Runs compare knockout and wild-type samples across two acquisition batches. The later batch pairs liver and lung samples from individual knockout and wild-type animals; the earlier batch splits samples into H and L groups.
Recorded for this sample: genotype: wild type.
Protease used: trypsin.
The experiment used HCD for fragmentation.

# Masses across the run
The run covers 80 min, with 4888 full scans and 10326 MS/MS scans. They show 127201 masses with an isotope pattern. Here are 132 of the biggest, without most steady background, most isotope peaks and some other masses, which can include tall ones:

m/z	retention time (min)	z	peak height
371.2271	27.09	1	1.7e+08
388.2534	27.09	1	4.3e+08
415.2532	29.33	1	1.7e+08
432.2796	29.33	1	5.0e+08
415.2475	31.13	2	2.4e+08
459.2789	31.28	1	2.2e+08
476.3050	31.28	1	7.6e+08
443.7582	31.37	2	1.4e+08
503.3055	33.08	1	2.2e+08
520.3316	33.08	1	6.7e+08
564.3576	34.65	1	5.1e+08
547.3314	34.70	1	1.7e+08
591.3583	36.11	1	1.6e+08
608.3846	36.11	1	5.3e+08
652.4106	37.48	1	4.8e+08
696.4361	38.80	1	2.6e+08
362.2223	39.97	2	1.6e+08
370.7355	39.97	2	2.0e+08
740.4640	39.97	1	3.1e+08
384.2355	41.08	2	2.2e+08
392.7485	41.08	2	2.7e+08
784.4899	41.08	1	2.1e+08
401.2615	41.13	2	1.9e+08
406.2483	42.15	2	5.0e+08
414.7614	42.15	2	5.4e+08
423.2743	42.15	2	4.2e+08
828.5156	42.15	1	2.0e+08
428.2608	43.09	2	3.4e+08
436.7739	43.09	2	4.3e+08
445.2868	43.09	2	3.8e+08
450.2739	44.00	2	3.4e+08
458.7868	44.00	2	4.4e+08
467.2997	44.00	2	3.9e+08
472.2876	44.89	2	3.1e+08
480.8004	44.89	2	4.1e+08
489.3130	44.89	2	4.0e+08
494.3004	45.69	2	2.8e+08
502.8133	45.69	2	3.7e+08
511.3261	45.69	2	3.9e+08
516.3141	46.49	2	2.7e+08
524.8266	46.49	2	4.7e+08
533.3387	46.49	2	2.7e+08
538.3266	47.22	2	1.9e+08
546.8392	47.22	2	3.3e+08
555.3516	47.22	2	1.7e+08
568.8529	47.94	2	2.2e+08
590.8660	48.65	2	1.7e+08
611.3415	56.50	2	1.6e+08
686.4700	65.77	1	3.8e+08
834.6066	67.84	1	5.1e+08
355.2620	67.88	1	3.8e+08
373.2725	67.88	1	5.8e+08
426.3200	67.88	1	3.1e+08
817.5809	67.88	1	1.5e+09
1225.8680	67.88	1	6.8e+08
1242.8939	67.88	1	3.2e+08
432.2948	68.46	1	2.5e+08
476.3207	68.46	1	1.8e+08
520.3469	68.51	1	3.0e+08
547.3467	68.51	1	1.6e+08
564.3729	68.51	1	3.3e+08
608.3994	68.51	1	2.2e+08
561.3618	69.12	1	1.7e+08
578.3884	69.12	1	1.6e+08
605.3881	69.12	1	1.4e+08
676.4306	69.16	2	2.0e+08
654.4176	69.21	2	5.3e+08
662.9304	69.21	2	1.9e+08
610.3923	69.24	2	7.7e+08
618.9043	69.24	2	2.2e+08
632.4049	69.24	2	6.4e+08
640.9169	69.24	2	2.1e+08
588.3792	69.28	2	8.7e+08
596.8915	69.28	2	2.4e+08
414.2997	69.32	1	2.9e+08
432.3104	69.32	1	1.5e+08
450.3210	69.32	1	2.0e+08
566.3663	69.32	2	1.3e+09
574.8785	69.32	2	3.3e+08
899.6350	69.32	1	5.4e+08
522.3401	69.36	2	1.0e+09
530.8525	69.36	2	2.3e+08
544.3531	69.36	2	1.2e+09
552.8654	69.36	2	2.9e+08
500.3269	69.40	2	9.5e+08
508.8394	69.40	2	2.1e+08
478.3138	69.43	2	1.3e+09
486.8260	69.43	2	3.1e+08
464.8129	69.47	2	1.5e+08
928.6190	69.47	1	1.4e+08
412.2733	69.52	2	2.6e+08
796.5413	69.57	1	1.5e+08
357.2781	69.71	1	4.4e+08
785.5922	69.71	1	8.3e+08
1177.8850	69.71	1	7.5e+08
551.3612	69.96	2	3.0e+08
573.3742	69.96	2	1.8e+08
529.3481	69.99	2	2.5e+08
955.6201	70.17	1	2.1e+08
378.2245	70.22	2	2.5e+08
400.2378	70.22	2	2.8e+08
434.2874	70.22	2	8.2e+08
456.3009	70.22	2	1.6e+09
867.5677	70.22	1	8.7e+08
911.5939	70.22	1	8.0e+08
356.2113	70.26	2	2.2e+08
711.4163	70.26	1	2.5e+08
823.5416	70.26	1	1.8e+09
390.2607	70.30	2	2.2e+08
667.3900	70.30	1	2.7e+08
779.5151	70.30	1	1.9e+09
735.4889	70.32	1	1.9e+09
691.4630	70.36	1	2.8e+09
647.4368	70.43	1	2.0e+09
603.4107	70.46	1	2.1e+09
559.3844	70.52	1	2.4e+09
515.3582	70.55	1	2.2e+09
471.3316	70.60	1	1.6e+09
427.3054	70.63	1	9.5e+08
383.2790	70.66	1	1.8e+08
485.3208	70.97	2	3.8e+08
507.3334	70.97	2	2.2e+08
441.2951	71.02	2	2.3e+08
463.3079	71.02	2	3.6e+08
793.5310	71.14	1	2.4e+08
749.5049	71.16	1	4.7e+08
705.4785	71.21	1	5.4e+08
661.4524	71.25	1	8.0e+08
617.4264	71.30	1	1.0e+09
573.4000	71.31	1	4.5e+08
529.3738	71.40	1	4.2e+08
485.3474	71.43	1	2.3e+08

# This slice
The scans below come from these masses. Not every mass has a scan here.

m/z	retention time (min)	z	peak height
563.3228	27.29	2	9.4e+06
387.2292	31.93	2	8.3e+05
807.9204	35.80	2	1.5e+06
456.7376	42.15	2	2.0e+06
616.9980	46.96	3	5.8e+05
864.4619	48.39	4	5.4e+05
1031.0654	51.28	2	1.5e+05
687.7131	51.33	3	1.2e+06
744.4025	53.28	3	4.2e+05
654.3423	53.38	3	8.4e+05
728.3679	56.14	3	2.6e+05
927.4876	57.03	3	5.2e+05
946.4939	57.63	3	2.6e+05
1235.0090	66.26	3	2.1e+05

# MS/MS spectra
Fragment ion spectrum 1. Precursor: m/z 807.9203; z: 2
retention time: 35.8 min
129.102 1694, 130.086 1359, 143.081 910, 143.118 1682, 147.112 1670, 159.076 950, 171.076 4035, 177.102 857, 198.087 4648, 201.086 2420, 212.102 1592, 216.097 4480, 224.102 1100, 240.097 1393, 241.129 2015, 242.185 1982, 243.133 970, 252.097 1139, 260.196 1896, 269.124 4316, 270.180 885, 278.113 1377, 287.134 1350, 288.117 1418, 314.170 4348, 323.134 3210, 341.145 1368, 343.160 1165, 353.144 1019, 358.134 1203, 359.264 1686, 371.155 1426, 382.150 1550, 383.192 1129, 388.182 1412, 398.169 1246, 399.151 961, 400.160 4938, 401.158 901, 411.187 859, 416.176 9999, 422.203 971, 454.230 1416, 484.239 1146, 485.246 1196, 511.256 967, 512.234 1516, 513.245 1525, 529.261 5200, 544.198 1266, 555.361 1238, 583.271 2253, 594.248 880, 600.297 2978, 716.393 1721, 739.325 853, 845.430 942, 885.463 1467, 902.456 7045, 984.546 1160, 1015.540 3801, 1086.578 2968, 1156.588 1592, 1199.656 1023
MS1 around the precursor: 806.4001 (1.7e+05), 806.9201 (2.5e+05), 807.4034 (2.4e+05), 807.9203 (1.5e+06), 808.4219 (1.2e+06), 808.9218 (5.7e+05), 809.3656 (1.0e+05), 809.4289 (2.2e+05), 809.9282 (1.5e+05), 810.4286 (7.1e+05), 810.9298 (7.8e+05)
Best candidate: [Carbamidomethyl]-ASAELALGENNEVLK
Reliability: tentative
Peak assignments:
129.102 1694 <y(1)-H2O>, 130.086 1359 <y(1)-NH3>, 143.081 910 <unassigned>, 143.118 1682 <unassigned>, 147.112 1670 <y(1)>, 159.076 950 <int. SA>, 171.076 4035 <unassigned>, 177.102 857 <unassigned>, 198.087 4648 <b(2)-H2O>, 201.086 2420 <int. AE>, 212.102 1592 <unassigned>, 216.097 4480 <b(2)>, 224.102 1100 <unassigned>, 240.097 1393 <unassigned>, 241.129 2015 <unassigned>, 242.185 1982 <y(2)-H2O>, 243.133 970 <int. EL>, 252.097 1139 <unassigned>, 260.196 1896 <y(2)>, 269.124 4316 <b(3)-H2O>, 270.180 885 <unassigned>, 278.113 1377 <unassigned>, 287.134 1350 <b(3)>, 288.117 1418 <int. SAE>, 314.170 4348 <int. AEL>, 323.134 3210 <unassigned>, 341.145 1368 <unassigned>, 343.160 1165 <int. NEV>, 353.144 1019 <unassigned>, 358.134 1203 <int. ENN>, 359.264 1686 <y(3)>, 371.155 1426 <unassigned>, 382.150 1550 <unassigned>, 383.192 1129 <unassigned>, 388.182 1412 <a(4)>, 398.169 1246 <b(4)-H2O>, 399.151 961 <unassigned>, 400.160 4938 <unassigned>, 401.158 901 <unassigned>, 411.187 859 <unassigned>, 416.176 9999 <b(4)>, 422.203 971 <unassigned>, 454.230 1416 <unassigned>, 484.239 1146 <unassigned>, 485.246 1196 <unassigned>, 511.256 967 <unassigned>, 512.234 1516 <unassigned>, 513.245 1525 <unassigned>, 529.261 5200 <b(5)>, 544.198 1266 <unassigned>, 555.361 1238 <unassigned>, 583.271 2253 <unassigned>, 594.248 880 <unassigned>, 600.297 2978 <b(6)>, 716.393 1721 <y(6)>, 739.325 853 <unassigned>, 845.430 942 <y(7)>, 885.463 1467 <unassigned>, 902.456 7045 <y(8)>, 984.546 1160 <unassigned>, 1015.540 3801 <y(9)>, 1086.578 2968 <y(10)>, 1156.588 1592 <unassigned>, 1199.656 1023 <y(11)>

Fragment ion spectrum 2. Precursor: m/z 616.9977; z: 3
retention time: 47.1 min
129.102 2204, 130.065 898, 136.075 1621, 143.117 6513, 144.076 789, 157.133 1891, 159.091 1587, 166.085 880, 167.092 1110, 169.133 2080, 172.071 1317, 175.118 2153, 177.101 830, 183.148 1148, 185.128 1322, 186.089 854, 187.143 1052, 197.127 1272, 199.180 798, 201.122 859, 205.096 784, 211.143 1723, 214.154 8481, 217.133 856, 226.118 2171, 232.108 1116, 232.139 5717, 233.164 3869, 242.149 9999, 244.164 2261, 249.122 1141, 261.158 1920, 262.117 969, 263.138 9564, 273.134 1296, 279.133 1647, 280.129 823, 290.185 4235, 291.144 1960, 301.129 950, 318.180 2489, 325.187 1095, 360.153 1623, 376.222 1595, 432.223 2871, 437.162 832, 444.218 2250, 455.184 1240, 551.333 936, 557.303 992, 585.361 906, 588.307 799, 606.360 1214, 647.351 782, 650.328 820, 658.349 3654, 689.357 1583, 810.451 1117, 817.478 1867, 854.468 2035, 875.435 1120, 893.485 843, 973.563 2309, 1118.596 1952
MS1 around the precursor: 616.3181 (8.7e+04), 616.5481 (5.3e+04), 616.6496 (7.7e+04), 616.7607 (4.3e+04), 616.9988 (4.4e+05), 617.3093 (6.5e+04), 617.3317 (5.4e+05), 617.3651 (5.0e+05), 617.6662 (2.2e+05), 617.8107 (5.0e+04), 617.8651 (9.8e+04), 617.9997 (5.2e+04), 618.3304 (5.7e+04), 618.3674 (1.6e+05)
Best candidate: [Carbamidomethyl]-LFNWIPQNDLLGHPK
Reliability: speculative
Peak assignments:
129.102 2204 <y(1)-H2O>, 130.065 898 <unassigned>, 136.075 1621 <unassigned>, 143.117 6513 <a(1)>, 144.076 789 <unassigned>, 157.133 1891 <unassigned>, 159.091 1587 <W immonium>, 166.085 880 <unassigned>, 167.092 1110 <unassigned>, 169.133 2080 <unassigned>, 172.071 1317 <unassigned>, 175.118 2153 <unassigned>, 177.101 830 <unassigned>, 183.148 1148 <unassigned>, 185.128 1322 <unassigned>, 186.089 854 <unassigned>, 187.143 1052 <unassigned>, 197.127 1272 <unassigned>, 199.180 798 <unassigned>, 201.122 859 <unassigned>, 205.096 784 <unassigned>, 211.143 1723 <unassigned>, 214.154 8481 <unassigned>, 217.133 856 <unassigned>, 226.118 2171 <unassigned>, 232.108 1116 <unassigned>, 232.139 5717 <unassigned>, 233.164 3869 <unassigned>, 242.149 9999 <unassigned>, 244.164 2261 <y(2)>, 249.122 1141 <unassigned>, 261.158 1920 <unassigned>, 262.117 969 <unassigned>, 263.138 9564 <unassigned>, 273.134 1296 <unassigned>, 279.133 1647 <unassigned>, 280.129 823 <unassigned>, 290.185 4235 <a(2)>, 291.144 1960 <unassigned>, 301.129 950 <unassigned>, 318.180 2489 <b(2)>, 325.187 1095 <unassigned>, 360.153 1623 <unassigned>, 376.222 1595 <unassigned>, 432.223 2871 <b(3)>, 437.162 832 <unassigned>, 444.218 2250 <unassigned>, 455.184 1240 <unassigned>, 551.333 936 <y(5)>, 557.303 992 <unassigned>, 585.361 906 <unassigned>, 588.307 799 <unassigned>, 606.360 1214 <unassigned>, 647.351 782 <unassigned>, 650.328 820 <unassigned>, 658.349 3654 <unassigned>, 689.357 1583 <unassigned>, 810.451 1117 <unassigned>, 817.478 1867 <unassigned>, 854.468 2035 <unassigned>, 875.435 1120 <unassigned>, 893.485 843 <y(8)>, 973.563 2309 <unassigned>, 1118.596 1952 <y(10)>

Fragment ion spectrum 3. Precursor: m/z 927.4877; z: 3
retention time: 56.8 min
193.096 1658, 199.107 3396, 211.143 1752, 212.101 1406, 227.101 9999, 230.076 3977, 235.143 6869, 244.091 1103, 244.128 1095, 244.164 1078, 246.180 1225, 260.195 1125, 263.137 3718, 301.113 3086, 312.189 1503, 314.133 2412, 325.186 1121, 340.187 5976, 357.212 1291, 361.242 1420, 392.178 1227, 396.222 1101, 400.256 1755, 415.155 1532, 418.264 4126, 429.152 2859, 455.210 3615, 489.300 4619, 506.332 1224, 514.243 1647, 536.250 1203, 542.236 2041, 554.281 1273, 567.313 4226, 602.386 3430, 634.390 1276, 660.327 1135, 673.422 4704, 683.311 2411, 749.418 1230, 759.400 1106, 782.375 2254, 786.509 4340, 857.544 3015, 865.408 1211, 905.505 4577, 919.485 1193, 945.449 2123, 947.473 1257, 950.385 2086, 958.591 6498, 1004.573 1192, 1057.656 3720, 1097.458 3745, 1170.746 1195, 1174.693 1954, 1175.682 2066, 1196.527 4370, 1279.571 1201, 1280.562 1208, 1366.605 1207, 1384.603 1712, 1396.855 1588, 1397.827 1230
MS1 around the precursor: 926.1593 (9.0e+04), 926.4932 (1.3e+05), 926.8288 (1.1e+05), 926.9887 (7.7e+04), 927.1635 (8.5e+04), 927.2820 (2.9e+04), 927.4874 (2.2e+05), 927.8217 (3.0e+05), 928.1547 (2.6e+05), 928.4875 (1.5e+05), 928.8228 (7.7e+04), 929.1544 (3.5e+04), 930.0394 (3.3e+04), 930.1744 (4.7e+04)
Best candidate: NDANPETHAFVTSPEIVTALAIAGTLK
Reliability: firm
Peak assignments:
193.096 1658 <unassigned>, 199.107 3396 <int. PE-CO>, 211.143 1752 <unassigned>, 212.101 1406 <int. NP>, 227.101 9999 <int. PE>, 230.076 3977 <b(2)>, 235.143 6869 <unassigned>, 244.091 1103 <unassigned>, 244.128 1095 <unassigned>, 244.164 1078 <unassigned>, 246.180 1225 <unassigned>, 260.195 1125 <y(2)>, 263.137 3718 <unassigned>, 301.113 3086 <b(3)>, 312.189 1503 <unassigned>, 314.133 2412 <int. SPE>, 325.186 1121 <unassigned>, 340.187 5976 <int. PEI>, 357.212 1291 <int. TALA>, 361.242 1420 <y(3)>, 392.178 1227 <unassigned>, 396.222 1101 <unassigned>, 400.256 1755 <y(4)-H2O>, 415.155 1532 <b(4)>, 418.264 4126 <y(4)>, 429.152 2859 <unassigned>, 455.210 3615 <unassigned>, 489.300 4619 <y(5)>, 506.332 1224 <unassigned>, 514.243 1647 <unassigned>, 536.250 1203 <unassigned>, 542.236 2041 <unassigned>, 554.281 1273 <unassigned>, 567.313 4226 <unassigned>, 602.386 3430 <y(6)>, 634.390 1276 <unassigned>, 660.327 1135 <unassigned>, 673.422 4704 <y(7)>, 683.311 2411 <int. PETHAF>, 749.418 1230 <unassigned>, 759.400 1106 <unassigned>, 782.375 2254 <unassigned>, 786.509 4340 <y(8)>, 857.544 3015 <y(9)>, 865.408 1211 <unassigned>, 905.505 4577 <unassigned>, 919.485 1193 <unassigned>, 945.449 2123 <unassigned>, 947.473 1257 <unassigned>, 950.385 2086 <b(9)>, 958.591 6498 <y(10)>, 1004.573 1192 <unassigned>, 1057.656 3720 <y(11)>, 1097.458 3745 <b(10)>, 1170.746 1195 <y(12)>, 1174.693 1954 <unassigned>, 1175.682 2066 <unassigned>, 1196.527 4370 <b(11)>, 1279.571 1201 <b(12)-H2O>, 1280.562 1208 <b(12)-NH3>, 1366.605 1207 <b(13)-H2O>, 1384.603 1712 <b(13)>, 1396.855 1588 <unassigned>, 1397.827 1230 <unassigned>

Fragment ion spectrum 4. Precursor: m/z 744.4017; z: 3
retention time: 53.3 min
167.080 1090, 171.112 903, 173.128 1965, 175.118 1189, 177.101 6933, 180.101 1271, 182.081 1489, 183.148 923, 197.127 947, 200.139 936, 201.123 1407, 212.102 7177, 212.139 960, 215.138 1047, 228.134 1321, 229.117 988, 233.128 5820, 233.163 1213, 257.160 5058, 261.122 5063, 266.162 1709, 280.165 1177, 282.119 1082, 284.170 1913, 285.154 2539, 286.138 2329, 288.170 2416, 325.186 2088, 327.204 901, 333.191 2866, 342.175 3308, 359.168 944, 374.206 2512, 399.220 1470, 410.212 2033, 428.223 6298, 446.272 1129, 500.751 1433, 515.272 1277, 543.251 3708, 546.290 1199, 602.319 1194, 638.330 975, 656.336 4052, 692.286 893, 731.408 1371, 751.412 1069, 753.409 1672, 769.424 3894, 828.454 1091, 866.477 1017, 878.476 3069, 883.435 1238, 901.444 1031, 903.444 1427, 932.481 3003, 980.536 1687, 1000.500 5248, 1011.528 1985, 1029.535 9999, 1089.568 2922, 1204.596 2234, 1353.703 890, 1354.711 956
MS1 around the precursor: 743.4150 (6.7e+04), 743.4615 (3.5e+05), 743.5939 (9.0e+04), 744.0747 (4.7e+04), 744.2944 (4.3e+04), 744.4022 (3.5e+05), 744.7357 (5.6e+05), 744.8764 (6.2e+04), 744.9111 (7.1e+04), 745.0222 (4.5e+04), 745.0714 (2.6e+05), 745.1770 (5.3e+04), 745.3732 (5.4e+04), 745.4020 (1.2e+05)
Best candidate: [Carbamidomethyl]-FKLGLDFPNLPYLIDGSHK
Reliability: fair
Peak assignments:
167.080 1090 <unassigned>, 171.112 903 <int. LG>, 173.128 1965 <unassigned>, 175.118 1189 <unassigned>, 177.101 6933 <a(1)>, 180.101 1271 <unassigned>, 182.081 1489 <unassigned>, 183.148 923 <unassigned>, 197.127 947 <unassigned>, 200.139 936 <int. NL-CO>, 201.123 1407 <int. LD-CO>, 212.102 7177 <int. PN>, 212.139 960 <unassigned>, 215.138 1047 <unassigned>, 228.134 1321 <int. NL>, 229.117 988 <int. LD>, 233.128 5820 <int. PY-CO>, 233.163 1213 <unassigned>, 257.160 5058 <unassigned>, 261.122 5063 <int. PY>, 266.162 1709 <y(2)-H2O>, 280.165 1177 <unassigned>, 282.119 1082 <int. GSH>, 284.170 1913 <y(2)>, 285.154 2539 <unassigned>, 286.138 2329 <int. GLD>, 288.170 2416 <unassigned>, 325.186 2088 <int. PNL>, 327.204 901 <unassigned>, 333.191 2866 <b(2)>, 342.175 3308 <unassigned>, 359.168 944 <int. FPN>, 374.206 2512 <int. LPY>, 399.220 1470 <int. LGLD>, 410.212 2033 <y(4)-H2O>, 428.223 6298 <y(4)>, 446.272 1129 <b(3)>, 500.751 1433 <unassigned>, 515.272 1277 <y(9)²⁺>, 543.251 3708 <y(5)>, 546.290 1199 <unassigned>, 602.319 1194 <int. PYLID>, 638.330 975 <y(6)-H2O>, 656.336 4052 <y(6)>, 692.286 893 <unassigned>, 731.408 1371 <b(6)>, 751.412 1069 <y(7)-H2O>, 753.409 1672 <unassigned>, 769.424 3894 <y(7)>, 828.454 1091 <unassigned>, 866.477 1017 <unassigned>, 878.476 3069 <b(7)>, 883.435 1238 <unassigned>, 901.444 1031 <unassigned>, 903.444 1427 <unassigned>, 932.481 3003 <y(8)>, 980.536 1687 <unassigned>, 1000.500 5248 <unassigned>, 1011.528 1985 <y(9)-H2O>, 1029.535 9999 <y(9)>, 1089.568 2922 <b(9)>, 1204.596 2234 <unassigned>, 1353.703 890 <y(12)>, 1354.711 956 <y(12) isotope>

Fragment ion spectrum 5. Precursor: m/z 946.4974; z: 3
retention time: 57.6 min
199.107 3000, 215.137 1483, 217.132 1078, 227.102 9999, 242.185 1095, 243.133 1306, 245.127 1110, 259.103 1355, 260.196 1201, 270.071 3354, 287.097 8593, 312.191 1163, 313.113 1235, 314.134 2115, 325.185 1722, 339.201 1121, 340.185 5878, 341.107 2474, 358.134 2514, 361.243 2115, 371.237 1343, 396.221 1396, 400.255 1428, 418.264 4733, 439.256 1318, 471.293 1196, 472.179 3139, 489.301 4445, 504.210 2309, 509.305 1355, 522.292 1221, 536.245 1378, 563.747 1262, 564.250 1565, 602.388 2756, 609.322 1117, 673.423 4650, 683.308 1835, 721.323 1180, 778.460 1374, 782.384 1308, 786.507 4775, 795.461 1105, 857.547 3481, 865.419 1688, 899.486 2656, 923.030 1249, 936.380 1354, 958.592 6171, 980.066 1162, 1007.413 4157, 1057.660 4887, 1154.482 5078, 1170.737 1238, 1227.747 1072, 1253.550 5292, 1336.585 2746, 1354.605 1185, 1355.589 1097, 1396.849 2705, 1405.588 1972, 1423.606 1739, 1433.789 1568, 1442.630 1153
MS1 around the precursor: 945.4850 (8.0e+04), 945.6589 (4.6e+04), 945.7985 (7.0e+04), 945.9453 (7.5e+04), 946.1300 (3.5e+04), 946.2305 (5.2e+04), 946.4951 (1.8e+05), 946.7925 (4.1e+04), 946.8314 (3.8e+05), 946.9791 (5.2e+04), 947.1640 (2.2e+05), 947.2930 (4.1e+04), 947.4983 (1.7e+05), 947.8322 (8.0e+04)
Compared with scan 3, the neutral mass is about 57.03 Da heavier. The peaks in common include that scan's y(5), y(6), y(7), y(8), y(9), y(10), y(11) and y(12). Moved by the same mass: that scan's b(2) to 287.097, b(3) to 358.134, b(4) to 472.179, b(9) to 1007.413, b(10) to 1154.482.
Best candidate: [Carbamidomethyl]-NDANPETHAFVTSPEIVTALAIAGTLK
Reliability: tentative
Competing matches: ND[Carbamidomethyl]ANPETHAFVTSPEIVTALAIAGTLK, speculative
Localization is not certain.
Peak assignments (top candidate):
199.107 3000 <int. PE-CO>, 215.137 1483 <int. TL>, 217.132 1078 <unassigned>, 227.102 9999 <int. PE>, 242.185 1095 <y(2)-H2O>, 243.133 1306 <int. EI>, 245.127 1110 <unassigned>, 259.103 1355 <a(2)>, 260.196 1201 <y(2)>, 270.071 3354 <b(2)-NH3>, 287.097 8593 <b(2)>, 312.191 1163 <unassigned>, 313.113 1235 <unassigned>, 314.134 2115 <int. SPE>, 325.185 1722 <unassigned>, 339.201 1121 <unassigned>, 340.185 5878 <int. PEI>, 341.107 2474 <b(3)-NH3>, 358.134 2514 <b(3)>, 361.243 2115 <y(3)>, 371.237 1343 <unassigned>, 396.221 1396 <unassigned>, 400.255 1428 <y(4)-H2O>, 418.264 4733 <y(4)>, 439.256 1318 <int. PEIV>, 471.293 1196 <y(5)-H2O>, 472.179 3139 <b(4)>, 489.301 4445 <y(5)>, 504.210 2309 <b(9)²⁺>, 509.305 1355 <unassigned>, 522.292 1221 <unassigned>, 536.245 1378 <int. PETHA>, 563.747 1262 <unassigned>, 564.250 1565 <unassigned>, 602.388 2756 <y(6)>, 609.322 1117 <unassigned>, 673.423 4650 <y(7)>, 683.308 1835 <int. PETHAF>, 721.323 1180 <b(13)²⁺>, 778.460 1374 <unassigned>, 782.384 1308 <unassigned>, 786.507 4775 <y(8)>, 795.461 1105 <unassigned>, 857.547 3481 <y(9)>, 865.419 1688 <unassigned>, 899.486 2656 <unassigned>, 923.030 1249 <unassigned>, 936.380 1354 <b(8)>, 958.592 6171 <y(10)>, 980.066 1162 <unassigned>, 1007.413 4157 <b(9)>, 1057.660 4887 <y(11)>, 1154.482 5078 <b(10)>, 1170.737 1238 <y(12)>, 1227.747 1072 <unassigned>, 1253.550 5292 <b(11)>, 1336.585 2746 <b(12)-H2O>, 1354.605 1185 <b(12)>, 1355.589 1097 <unassigned>, 1396.849 2705 <y(14)>, 1405.588 1972 <unassigned>, 1423.606 1739 <b(13)-H2O>, 1433.789 1568 <unassigned>, 1442.630 1153 <unassigned>

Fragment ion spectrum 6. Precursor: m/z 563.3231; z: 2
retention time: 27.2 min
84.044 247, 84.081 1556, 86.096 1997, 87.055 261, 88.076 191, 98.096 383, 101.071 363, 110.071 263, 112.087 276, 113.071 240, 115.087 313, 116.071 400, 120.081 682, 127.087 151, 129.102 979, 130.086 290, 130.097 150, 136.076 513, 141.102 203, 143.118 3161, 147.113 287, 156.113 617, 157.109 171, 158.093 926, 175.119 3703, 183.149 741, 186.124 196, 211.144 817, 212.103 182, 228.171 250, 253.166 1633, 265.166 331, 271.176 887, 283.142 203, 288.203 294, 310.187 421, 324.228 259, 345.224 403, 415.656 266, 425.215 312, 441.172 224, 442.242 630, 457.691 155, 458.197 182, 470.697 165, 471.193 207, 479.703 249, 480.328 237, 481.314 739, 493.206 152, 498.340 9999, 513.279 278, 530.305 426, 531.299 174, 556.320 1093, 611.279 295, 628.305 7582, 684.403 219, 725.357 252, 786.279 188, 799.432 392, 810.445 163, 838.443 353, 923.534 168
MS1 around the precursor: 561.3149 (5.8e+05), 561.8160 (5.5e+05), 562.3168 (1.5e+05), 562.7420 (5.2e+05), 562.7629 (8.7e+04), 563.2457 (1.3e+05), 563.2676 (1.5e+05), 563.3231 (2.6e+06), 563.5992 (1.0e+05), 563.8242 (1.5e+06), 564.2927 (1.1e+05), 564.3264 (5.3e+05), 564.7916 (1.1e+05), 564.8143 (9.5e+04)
Best candidate: [Carbamidomethyl]-LRDADPILR
Reliability: fair
Peak assignments:
84.044 247 <unassigned>, 84.081 1556 <unassigned>, 86.096 1997 <L/I immonium>, 87.055 261 <unassigned>, 88.076 191 <unassigned>, 98.096 383 <unassigned>, 101.071 363 <unassigned>, 110.071 263 <unassigned>, 112.087 276 <R-NH3 immonium>, 113.071 240 <unassigned>, 115.087 313 <unassigned>, 116.071 400 <unassigned>, 120.081 682 <unassigned>, 127.087 151 <unassigned>, 129.102 979 <unassigned>, 130.086 290 <unassigned>, 130.097 150 <unassigned>, 136.076 513 <unassigned>, 141.102 203 <unassigned>, 143.118 3161 <a(1)>, 147.113 287 <unassigned>, 156.113 617 <unassigned>, 157.109 171 <y(1)-H2O>, 158.093 926 <y(1)-NH3>, 175.119 3703 <y(1)>, 183.149 741 <int. PI-CO>, 186.124 196 <unassigned>, 211.144 817 <int. PI>, 212.103 182 <unassigned>, 228.171 250 <unassigned>, 253.166 1633 <unassigned>, 265.166 331 <unassigned>, 271.176 887 <y(2)-NH3>, 283.142 203 <unassigned>, 288.203 294 <y(2)>, 310.187 421 <b(2)-NH3>, 324.228 259 <int. PIL>, 345.224 403 <unassigned>, 415.656 266 <unassigned>, 425.215 312 <b(3)-NH3>, 441.172 224 <unassigned>, 442.242 630 <b(3)>, 457.691 155 <unassigned>, 458.197 182 <int. RDAD>, 470.697 165 <unassigned>, 471.193 207 <unassigned>, 479.703 249 <unassigned>, 480.328 237 <y(4)-H2O>, 481.314 739 <y(4)-NH3>, 493.206 152 <unassigned>, 498.340 9999 <y(4)>, 513.279 278 <b(4)>, 530.305 426 <unassigned>, 531.299 174 <unassigned>, 556.320 1093 <unassigned>, 611.279 295 <b(5)-NH3>, 628.305 7582 <b(5)>, 684.403 219 <y(6)>, 725.357 252 <b(6)>, 786.279 188 <unassigned>, 799.432 392 <y(7)>, 810.445 163 <a(7)>, 838.443 353 <b(7)>, 923.534 168 <unassigned>

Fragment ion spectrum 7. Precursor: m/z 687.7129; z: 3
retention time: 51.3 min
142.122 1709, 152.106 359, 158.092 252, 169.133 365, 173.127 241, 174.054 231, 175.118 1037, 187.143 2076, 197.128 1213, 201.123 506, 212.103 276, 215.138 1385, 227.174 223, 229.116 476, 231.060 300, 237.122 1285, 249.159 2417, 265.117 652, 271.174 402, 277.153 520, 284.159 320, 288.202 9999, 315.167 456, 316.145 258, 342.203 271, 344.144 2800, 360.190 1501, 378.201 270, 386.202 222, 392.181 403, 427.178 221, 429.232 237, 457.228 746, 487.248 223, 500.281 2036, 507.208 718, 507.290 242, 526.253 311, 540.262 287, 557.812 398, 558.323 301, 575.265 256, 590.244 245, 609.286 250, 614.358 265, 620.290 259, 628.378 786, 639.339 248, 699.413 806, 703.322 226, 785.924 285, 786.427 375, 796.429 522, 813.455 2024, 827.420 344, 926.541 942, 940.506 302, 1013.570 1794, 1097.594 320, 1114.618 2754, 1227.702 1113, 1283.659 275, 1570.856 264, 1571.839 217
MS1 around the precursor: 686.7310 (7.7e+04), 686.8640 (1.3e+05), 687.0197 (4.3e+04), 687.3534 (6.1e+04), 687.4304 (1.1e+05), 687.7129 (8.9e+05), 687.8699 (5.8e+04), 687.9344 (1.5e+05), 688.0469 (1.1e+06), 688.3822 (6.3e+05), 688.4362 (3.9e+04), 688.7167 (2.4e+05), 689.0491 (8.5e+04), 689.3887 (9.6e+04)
Best candidate: ITYIDDLLTSINAKPDLR
Reliability: firm
Peak assignments:
142.122 1709 <unassigned>, 152.106 359 <unassigned>, 158.092 252 <y(1)-NH3>, 169.133 365 <unassigned>, 173.127 241 <int. SI-CO>, 174.054 231 <unassigned>, 175.118 1037 <y(1)>, 187.143 2076 <a(2)>, 197.128 1213 <b(2)-H2O>, 201.123 506 <int. SI>, 212.103 276 <unassigned>, 215.138 1385 <b(2)>, 227.174 223 <int. LL>, 229.116 476 <int. ID>, 231.060 300 <int. DD>, 237.122 1285 <int. TY-CO>, 249.159 2417 <int. YI-CO>, 265.117 652 <int. TY>, 271.174 402 <y(2)-NH3>, 277.153 520 <int. YI>, 284.159 320 <unassigned>, 288.202 9999 <y(2)>, 315.167 456 <int. SIN>, 316.145 258 <unassigned>, 342.203 271 <int. DLL>, 344.144 2800 <int. IDD>, 360.190 1501 <b(3)-H2O>, 378.201 270 <b(3)>, 386.202 222 <y(3)-NH3>, 392.181 403 <int. YID>, 427.178 221 <unassigned>, 429.232 237 <unassigned>, 457.228 746 <int. IDDL>, 487.248 223 <unassigned>, 500.281 2036 <y(4)>, 507.208 718 <int. YIDD>, 507.290 242 <y(9)²⁺>, 526.253 311 <unassigned>, 540.262 287 <unassigned>, 557.812 398 <y(10)²⁺>, 558.323 301 <unassigned>, 575.265 256 <unassigned>, 590.244 245 <unassigned>, 609.286 250 <unassigned>, 614.358 265 <y(11)²⁺>, 620.290 259 <unassigned>, 628.378 786 <y(5)>, 639.339 248 <unassigned>, 699.413 806 <y(6)>, 703.322 226 <b(6)-H2O>, 785.924 285 <y(14)²⁺>, 786.427 375 <y(14)²⁺ isotope>, 796.429 522 <y(7)-NH3>, 813.455 2024 <y(7)>, 827.420 344 <unassigned>, 926.541 942 <y(8)>, 940.506 302 <unassigned>, 1013.570 1794 <y(9)>, 1097.594 320 <y(10)-NH3>, 1114.618 2754 <y(10)>, 1227.702 1113 <y(11)>, 1283.659 275 <unassigned>, 1570.856 264 <unassigned>, 1571.839 217 <unassigned>

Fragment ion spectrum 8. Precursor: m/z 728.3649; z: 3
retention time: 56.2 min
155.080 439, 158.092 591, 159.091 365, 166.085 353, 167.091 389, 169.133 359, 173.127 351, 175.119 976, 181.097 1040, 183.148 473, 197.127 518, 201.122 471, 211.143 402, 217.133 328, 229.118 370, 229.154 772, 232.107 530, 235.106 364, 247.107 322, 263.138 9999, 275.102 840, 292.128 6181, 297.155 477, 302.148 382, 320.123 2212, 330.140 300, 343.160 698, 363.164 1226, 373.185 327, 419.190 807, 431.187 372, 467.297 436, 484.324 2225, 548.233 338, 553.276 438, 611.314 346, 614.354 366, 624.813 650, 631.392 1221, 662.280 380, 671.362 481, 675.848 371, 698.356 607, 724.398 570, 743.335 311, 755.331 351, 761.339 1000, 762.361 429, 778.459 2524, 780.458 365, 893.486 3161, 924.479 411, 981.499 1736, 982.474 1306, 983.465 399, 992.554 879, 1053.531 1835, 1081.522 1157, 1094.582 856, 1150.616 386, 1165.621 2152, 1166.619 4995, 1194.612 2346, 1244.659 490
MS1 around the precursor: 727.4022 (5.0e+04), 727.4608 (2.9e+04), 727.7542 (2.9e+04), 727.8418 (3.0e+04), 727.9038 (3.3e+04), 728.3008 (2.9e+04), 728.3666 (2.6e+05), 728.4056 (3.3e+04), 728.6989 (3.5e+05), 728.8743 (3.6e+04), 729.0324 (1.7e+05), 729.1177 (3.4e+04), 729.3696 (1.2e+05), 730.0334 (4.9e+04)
Best candidate: [Carbamidomethyl]-DFVENVTSGNAVDFFPVLR
Reliability: fair
Peak assignments:
155.080 439 <unassigned>, 158.092 591 <y(1)-NH3>, 159.091 365 <unassigned>, 166.085 353 <unassigned>, 167.091 389 <unassigned>, 169.133 359 <unassigned>, 173.127 351 <unassigned>, 175.119 976 <y(1)>, 181.097 1040 <unassigned>, 183.148 473 <unassigned>, 197.127 518 <unassigned>, 201.122 471 <unassigned>, 211.143 402 <unassigned>, 217.133 328 <unassigned>, 229.118 370 <unassigned>, 229.154 772 <unassigned>, 232.107 530 <unassigned>, 235.106 364 <unassigned>, 247.107 322 <unassigned>, 263.138 9999 <unassigned>, 275.102 840 <unassigned>, 292.128 6181 <a(2)>, 297.155 477 <unassigned>, 302.148 382 <unassigned>, 320.123 2212 <b(2)>, 330.140 300 <int. SGNA>, 343.160 698 <int. VEN>, 363.164 1226 <unassigned>, 373.185 327 <unassigned>, 419.190 807 <b(3)>, 431.187 372 <unassigned>, 467.297 436 <y(4)-NH3>, 484.324 2225 <y(4)>, 548.233 338 <b(4)>, 553.276 438 <unassigned>, 611.314 346 <unassigned>, 614.354 366 <unassigned>, 624.813 650 <unassigned>, 631.392 1221 <y(5)>, 662.280 380 <b(5)>, 671.362 481 <unassigned>, 675.848 371 <unassigned>, 698.356 607 <unassigned>, 724.398 570 <unassigned>, 743.335 311 <b(6)-H2O>, 755.331 351 <unassigned>, 761.339 1000 <b(6)>, 762.361 429 <unassigned>, 778.459 2524 <y(6)>, 780.458 365 <unassigned>, 893.486 3161 <y(7)>, 924.479 411 <unassigned>, 981.499 1736 <unassigned>, 982.474 1306 <unassigned>, 983.465 399 <unassigned>, 992.554 879 <y(8)>, 1053.531 1835 <unassigned>, 1081.522 1157 <unassigned>, 1094.582 856 <unassigned>, 1150.616 386 <unassigned>, 1165.621 2152 <unassigned>, 1166.619 4995 <unassigned>, 1194.612 2346 <unassigned>, 1244.659 490 <unassigned>

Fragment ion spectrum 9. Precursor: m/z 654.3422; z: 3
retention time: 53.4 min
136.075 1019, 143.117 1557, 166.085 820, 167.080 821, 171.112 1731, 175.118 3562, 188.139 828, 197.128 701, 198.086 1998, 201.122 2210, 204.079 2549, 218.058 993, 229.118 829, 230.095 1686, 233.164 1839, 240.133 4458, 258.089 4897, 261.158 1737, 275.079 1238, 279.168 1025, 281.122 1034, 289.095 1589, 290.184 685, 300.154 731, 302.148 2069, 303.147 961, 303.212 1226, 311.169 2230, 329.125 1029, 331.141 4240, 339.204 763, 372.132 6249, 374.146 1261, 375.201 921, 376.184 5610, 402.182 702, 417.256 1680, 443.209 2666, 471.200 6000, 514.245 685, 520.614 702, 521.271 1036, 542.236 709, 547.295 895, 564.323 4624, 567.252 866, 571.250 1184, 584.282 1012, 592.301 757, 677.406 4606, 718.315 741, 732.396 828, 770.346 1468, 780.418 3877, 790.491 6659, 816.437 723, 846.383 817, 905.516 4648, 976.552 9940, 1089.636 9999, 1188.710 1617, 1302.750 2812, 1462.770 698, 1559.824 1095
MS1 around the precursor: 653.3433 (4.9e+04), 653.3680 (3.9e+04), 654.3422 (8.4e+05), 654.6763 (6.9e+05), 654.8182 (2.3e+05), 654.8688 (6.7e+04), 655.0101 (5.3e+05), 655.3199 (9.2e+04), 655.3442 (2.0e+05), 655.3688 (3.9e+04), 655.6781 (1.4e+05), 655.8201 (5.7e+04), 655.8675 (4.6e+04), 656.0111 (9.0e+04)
Best candidate: IGC[Carbamidomethyl]APC[Carbamidomethyl]NVIADILFNKR
Reliability: firm
Peak assignments:
136.075 1019 <unassigned>, 143.117 1557 <a(2)>, 166.085 820 <unassigned>, 167.080 821 <unassigned>, 171.112 1731 <b(2)>, 175.118 3562 <y(1)>, 188.139 828 <unassigned>, 197.128 701 <unassigned>, 198.086 1998 <unassigned>, 201.122 2210 <int. DI-CO>, 204.079 2549 <unassigned>, 218.058 993 <int. GC[Carbamidomethyl]>, 229.118 829 <int. DI>, 230.095 1686 <int. PC[Carbamidomethyl]-CO>, 233.164 1839 <int. LF-CO>, 240.133 4458 <unassigned>, 258.089 4897 <int. PC[Carbamidomethyl]>, 261.158 1737 <int. LF>, 275.079 1238 <int. C[Carbamidomethyl]N>, 279.168 1025 <unassigned>, 281.122 1034 <unassigned>, 289.095 1589 <int. GC[Carbamidomethyl]A>, 290.184 685 <unassigned>, 300.154 731 <int. IAD>, 302.148 2069 <unassigned>, 303.147 961 <a(3)>, 303.212 1226 <y(2)>, 311.169 2230 <unassigned>, 329.125 1029 <int. C[Carbamidomethyl]AP>, 331.141 4240 <b(3)>, 339.204 763 <y(5)²⁺>, 372.132 6249 <int. PC[Carbamidomethyl]N>, 374.146 1261 <int. C[Carbamidomethyl]NV>, 375.201 921 <int. LFN>, 376.184 5610 <unassigned>, 402.182 702 <b(4)>, 417.256 1680 <y(3)>, 443.209 2666 <unassigned>, 471.200 6000 <int. PC[Carbamidomethyl]NV>, 514.245 685 <unassigned>, 520.614 702 <unassigned>, 521.271 1036 <unassigned>, 542.236 709 <unassigned>, 547.295 895 <y(4)-NH3>, 564.323 4624 <y(4)>, 567.252 866 <unassigned>, 571.250 1184 <unassigned>, 584.282 1012 <int. PC[Carbamidomethyl]NVI>, 592.301 757 <unassigned>, 677.406 4606 <y(5)>, 718.315 741 <unassigned>, 732.396 828 <unassigned>, 770.346 1468 <unassigned>, 780.418 3877 <y(13)²⁺>, 790.491 6659 <y(6)>, 816.437 723 <unassigned>, 846.383 817 <unassigned>, 905.516 4648 <y(7)>, 976.552 9940 <y(8)>, 1089.636 9999 <y(9)>, 1188.710 1617 <y(10)>, 1302.750 2812 <y(11)>, 1462.770 698 <y(12)>, 1559.824 1095 <y(13)>

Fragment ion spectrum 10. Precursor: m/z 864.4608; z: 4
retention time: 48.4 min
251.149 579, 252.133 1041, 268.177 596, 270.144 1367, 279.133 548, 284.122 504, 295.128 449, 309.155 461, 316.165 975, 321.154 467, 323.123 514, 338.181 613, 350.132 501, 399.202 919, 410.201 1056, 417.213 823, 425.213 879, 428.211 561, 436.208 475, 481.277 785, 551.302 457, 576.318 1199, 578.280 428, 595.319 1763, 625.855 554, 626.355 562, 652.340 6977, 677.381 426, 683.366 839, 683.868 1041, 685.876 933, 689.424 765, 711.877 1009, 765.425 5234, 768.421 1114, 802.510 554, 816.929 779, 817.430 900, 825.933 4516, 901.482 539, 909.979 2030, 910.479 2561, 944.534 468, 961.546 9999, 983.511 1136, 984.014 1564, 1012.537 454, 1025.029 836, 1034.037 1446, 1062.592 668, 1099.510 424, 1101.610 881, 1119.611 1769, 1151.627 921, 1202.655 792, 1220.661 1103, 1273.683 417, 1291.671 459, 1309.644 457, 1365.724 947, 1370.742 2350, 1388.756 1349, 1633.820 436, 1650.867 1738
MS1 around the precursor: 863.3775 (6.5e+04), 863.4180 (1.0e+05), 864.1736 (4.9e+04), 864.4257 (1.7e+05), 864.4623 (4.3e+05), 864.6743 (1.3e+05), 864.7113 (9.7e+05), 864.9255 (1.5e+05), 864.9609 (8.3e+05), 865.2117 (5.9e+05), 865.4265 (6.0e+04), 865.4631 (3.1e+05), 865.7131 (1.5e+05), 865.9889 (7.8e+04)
Best candidate: KRPIH[Carbamidomethyl]LSFDVDGLDPAFTPATGTPVLGGLSYR
Reliability: tentative
Competing matches: [Carbamidomethyl]-KRPIHLSFDVDGLDPAFTPATGTPVLGGLSYR, speculative
Localization is not certain.
Peak assignments (top candidate):
251.149 579 <unassigned>, 252.133 1041 <int. TPA-H2O>, 268.177 596 <unassigned>, 270.144 1367 <int. TPA>, 279.133 548 <unassigned>, 284.122 504 <int. DPA>, 295.128 449 <unassigned>, 309.155 461 <unassigned>, 316.165 975 <int. PAF>, 321.154 467 <y(2)-NH3>, 323.123 514 <unassigned>, 338.181 613 <y(2)>, 350.132 501 <int. SFD>, 399.202 919 <unassigned>, 410.201 1056 <unassigned>, 417.213 823 <int. PAFT>, 425.213 879 <y(3)>, 428.211 561 <int. PATGT>, 436.208 475 <unassigned>, 481.277 785 <y(9)²⁺>, 551.302 457 <y(11)-H2O²⁺>, 576.318 1199 <b(9)²⁺>, 578.280 428 <unassigned>, 595.319 1763 <y(5)>, 625.855 554 <b(10)²⁺>, 626.355 562 <b(10)²⁺ isotope>, 652.340 6977 <y(6)>, 677.381 426 <unassigned>, 683.366 839 <b(11)²⁺>, 683.868 1041 <b(11)²⁺ isotope>, 685.876 933 <y(14)-H2O²⁺>, 689.424 765 <b(5)>, 711.877 1009 <b(12)²⁺>, 765.425 5234 <y(7)>, 768.421 1114 <b(13)²⁺>, 802.510 554 <b(6)>, 816.929 779 <b(14)-H2O²⁺>, 817.430 900 <b(14)-H2O²⁺ isotope>, 825.933 4516 <b(14)²⁺>, 901.482 539 <unassigned>, 909.979 2030 <b(16)²⁺>, 910.479 2561 <b(16)²⁺ isotope>, 944.534 468 <unassigned>, 961.546 9999 <y(9)>, 983.511 1136 <b(17)²⁺>, 984.014 1564 <b(17)²⁺ isotope>, 1012.537 454 <unassigned>, 1025.029 836 <b(18)-H2O²⁺>, 1034.037 1446 <b(18)²⁺>, 1062.592 668 <y(10)>, 1099.510 424 <unassigned>, 1101.610 881 <y(11)-H2O>, 1119.611 1769 <y(11)>, 1151.627 921 <b(9)>, 1202.655 792 <y(12)-H2O>, 1220.661 1103 <y(12)>, 1273.683 417 <y(13)-H2O>, 1291.671 459 <unassigned>, 1309.644 457 <unassigned>, 1365.724 947 <b(11)>, 1370.742 2350 <y(14)-H2O>, 1388.756 1349 <y(14)>, 1633.820 436 <b(14)-NH3>, 1650.867 1738 <b(14)>

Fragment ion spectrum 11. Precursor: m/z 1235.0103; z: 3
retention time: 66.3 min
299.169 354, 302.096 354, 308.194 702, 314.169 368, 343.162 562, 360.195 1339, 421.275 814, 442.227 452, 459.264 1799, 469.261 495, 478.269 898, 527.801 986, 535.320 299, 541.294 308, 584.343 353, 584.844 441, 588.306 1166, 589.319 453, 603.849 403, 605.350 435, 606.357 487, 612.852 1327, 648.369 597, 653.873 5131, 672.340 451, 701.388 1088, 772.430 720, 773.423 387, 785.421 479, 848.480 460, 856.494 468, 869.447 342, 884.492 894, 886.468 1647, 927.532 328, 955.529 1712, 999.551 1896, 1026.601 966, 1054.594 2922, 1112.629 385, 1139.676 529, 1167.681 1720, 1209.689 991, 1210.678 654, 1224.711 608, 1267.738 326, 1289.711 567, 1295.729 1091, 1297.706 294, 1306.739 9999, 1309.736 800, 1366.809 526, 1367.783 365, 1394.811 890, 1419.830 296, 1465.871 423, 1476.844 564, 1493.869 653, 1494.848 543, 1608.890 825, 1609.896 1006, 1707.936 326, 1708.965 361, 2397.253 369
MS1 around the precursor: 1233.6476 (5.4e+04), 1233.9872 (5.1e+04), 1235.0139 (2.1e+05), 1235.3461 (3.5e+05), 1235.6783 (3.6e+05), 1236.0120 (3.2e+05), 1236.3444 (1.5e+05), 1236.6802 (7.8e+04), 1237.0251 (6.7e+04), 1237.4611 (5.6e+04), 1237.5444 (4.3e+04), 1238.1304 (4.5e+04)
Best candidate: [Carbamidomethyl]-AGTATGRIVAVIGAVVDVQFDEGLPPILNALEVQGR
Reliability: tentative
Peak assignments:
299.169 354 <int. LNA>, 302.096 354 <int. DEG>, 308.194 702 <int. LPP>, 314.169 368 <int. VVD>, 343.162 562 <int. DVQ>, 360.195 1339 <y(3)>, 421.275 814 <int. LPPI>, 442.227 452 <int. VDVQ>, 459.264 1799 <y(4)>, 469.261 495 <b(10)-H2O²⁺>, 478.269 898 <b(10)²⁺>, 527.801 986 <b(11)²⁺>, 535.320 299 <int. PPILN>, 541.294 308 <unassigned>, 584.343 353 <b(12)²⁺>, 584.844 441 <b(12)²⁺ isotope>, 588.306 1166 <y(5)>, 589.319 453 <unassigned>, 603.849 403 <b(13)-H2O²⁺>, 605.350 435 <y(11)²⁺>, 606.357 487 <int. PPILNA>, 612.852 1327 <b(13)²⁺>, 648.369 597 <b(14)²⁺>, 653.873 5131 <y(12)²⁺>, 672.340 451 <b(7)>, 701.388 1088 <y(6)>, 772.430 720 <y(7)>, 773.423 387 <unassigned>, 785.421 479 <b(8)>, 848.480 460 <unassigned>, 856.494 468 <a(9)>, 869.447 342 <y(8)-NH3>, 884.492 894 <b(9)>, 886.468 1647 <y(8)>, 927.532 328 <a(10)>, 955.529 1712 <b(10)>, 999.551 1896 <y(9)>, 1026.601 966 <a(11)>, 1054.594 2922 <b(11)>, 1112.629 385 <y(10)>, 1139.676 529 <a(12)>, 1167.681 1720 <b(12)>, 1209.689 991 <y(11)>, 1210.678 654 <unassigned>, 1224.711 608 <b(13)>, 1267.738 326 <a(14)>, 1289.711 567 <y(12)-NH3>, 1295.729 1091 <b(14)>, 1297.706 294 <unassigned>, 1306.739 9999 <y(12)>, 1309.736 800 <unassigned>, 1366.809 526 <a(15)>, 1367.783 365 <unassigned>, 1394.811 890 <b(15)>, 1419.830 296 <y(13)>, 1465.871 423 <a(16)>, 1476.844 564 <y(14)>, 1493.869 653 <b(16)>, 1494.848 543 <unassigned>, 1608.890 825 <b(17)>, 1609.896 1006 <b(17) isotope>, 1707.936 326 <b(18)>, 1708.965 361 <y(33)²⁺>, 2397.253 369 <b(24)>

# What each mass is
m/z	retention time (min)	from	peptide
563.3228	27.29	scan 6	[Carbamidomethyl]-LRDADPILR (uncertain)
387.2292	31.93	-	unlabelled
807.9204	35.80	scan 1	[Carbamidomethyl]-ASAELALGENNEVLK (uncertain)
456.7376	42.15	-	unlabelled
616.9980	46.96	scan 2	[Carbamidomethyl]-LFNWIPQNDLLGHPK (only a guess)
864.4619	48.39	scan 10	KRPIH[Carbamidomethyl]LSFDVDGLDPAFTPATGTPVLGGLSYR (only a guess)
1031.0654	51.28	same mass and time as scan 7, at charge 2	ITYIDDLLTSINAKPDLR
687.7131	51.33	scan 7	ITYIDDLLTSINAKPDLR
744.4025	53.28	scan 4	[Carbamidomethyl]-FKLGLDFPNLPYLIDGSHK (uncertain)
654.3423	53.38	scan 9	IGC[Carbamidomethyl]APC[Carbamidomethyl]NVIADILFNKR
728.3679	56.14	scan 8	[Carbamidomethyl]-DFVENVTSGNAVDFFPVLR (uncertain)
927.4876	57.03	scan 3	NDANPETHAFVTSPEIVTALAIAGTLK
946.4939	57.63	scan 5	[Carbamidomethyl]-NDANPETHAFVTSPEIVTALAIAGTLK (uncertain)
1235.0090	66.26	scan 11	[Carbamidomethyl]-AGTATGRIVAVIGAVVDVQFDEGLPPILNALEVQGR (uncertain)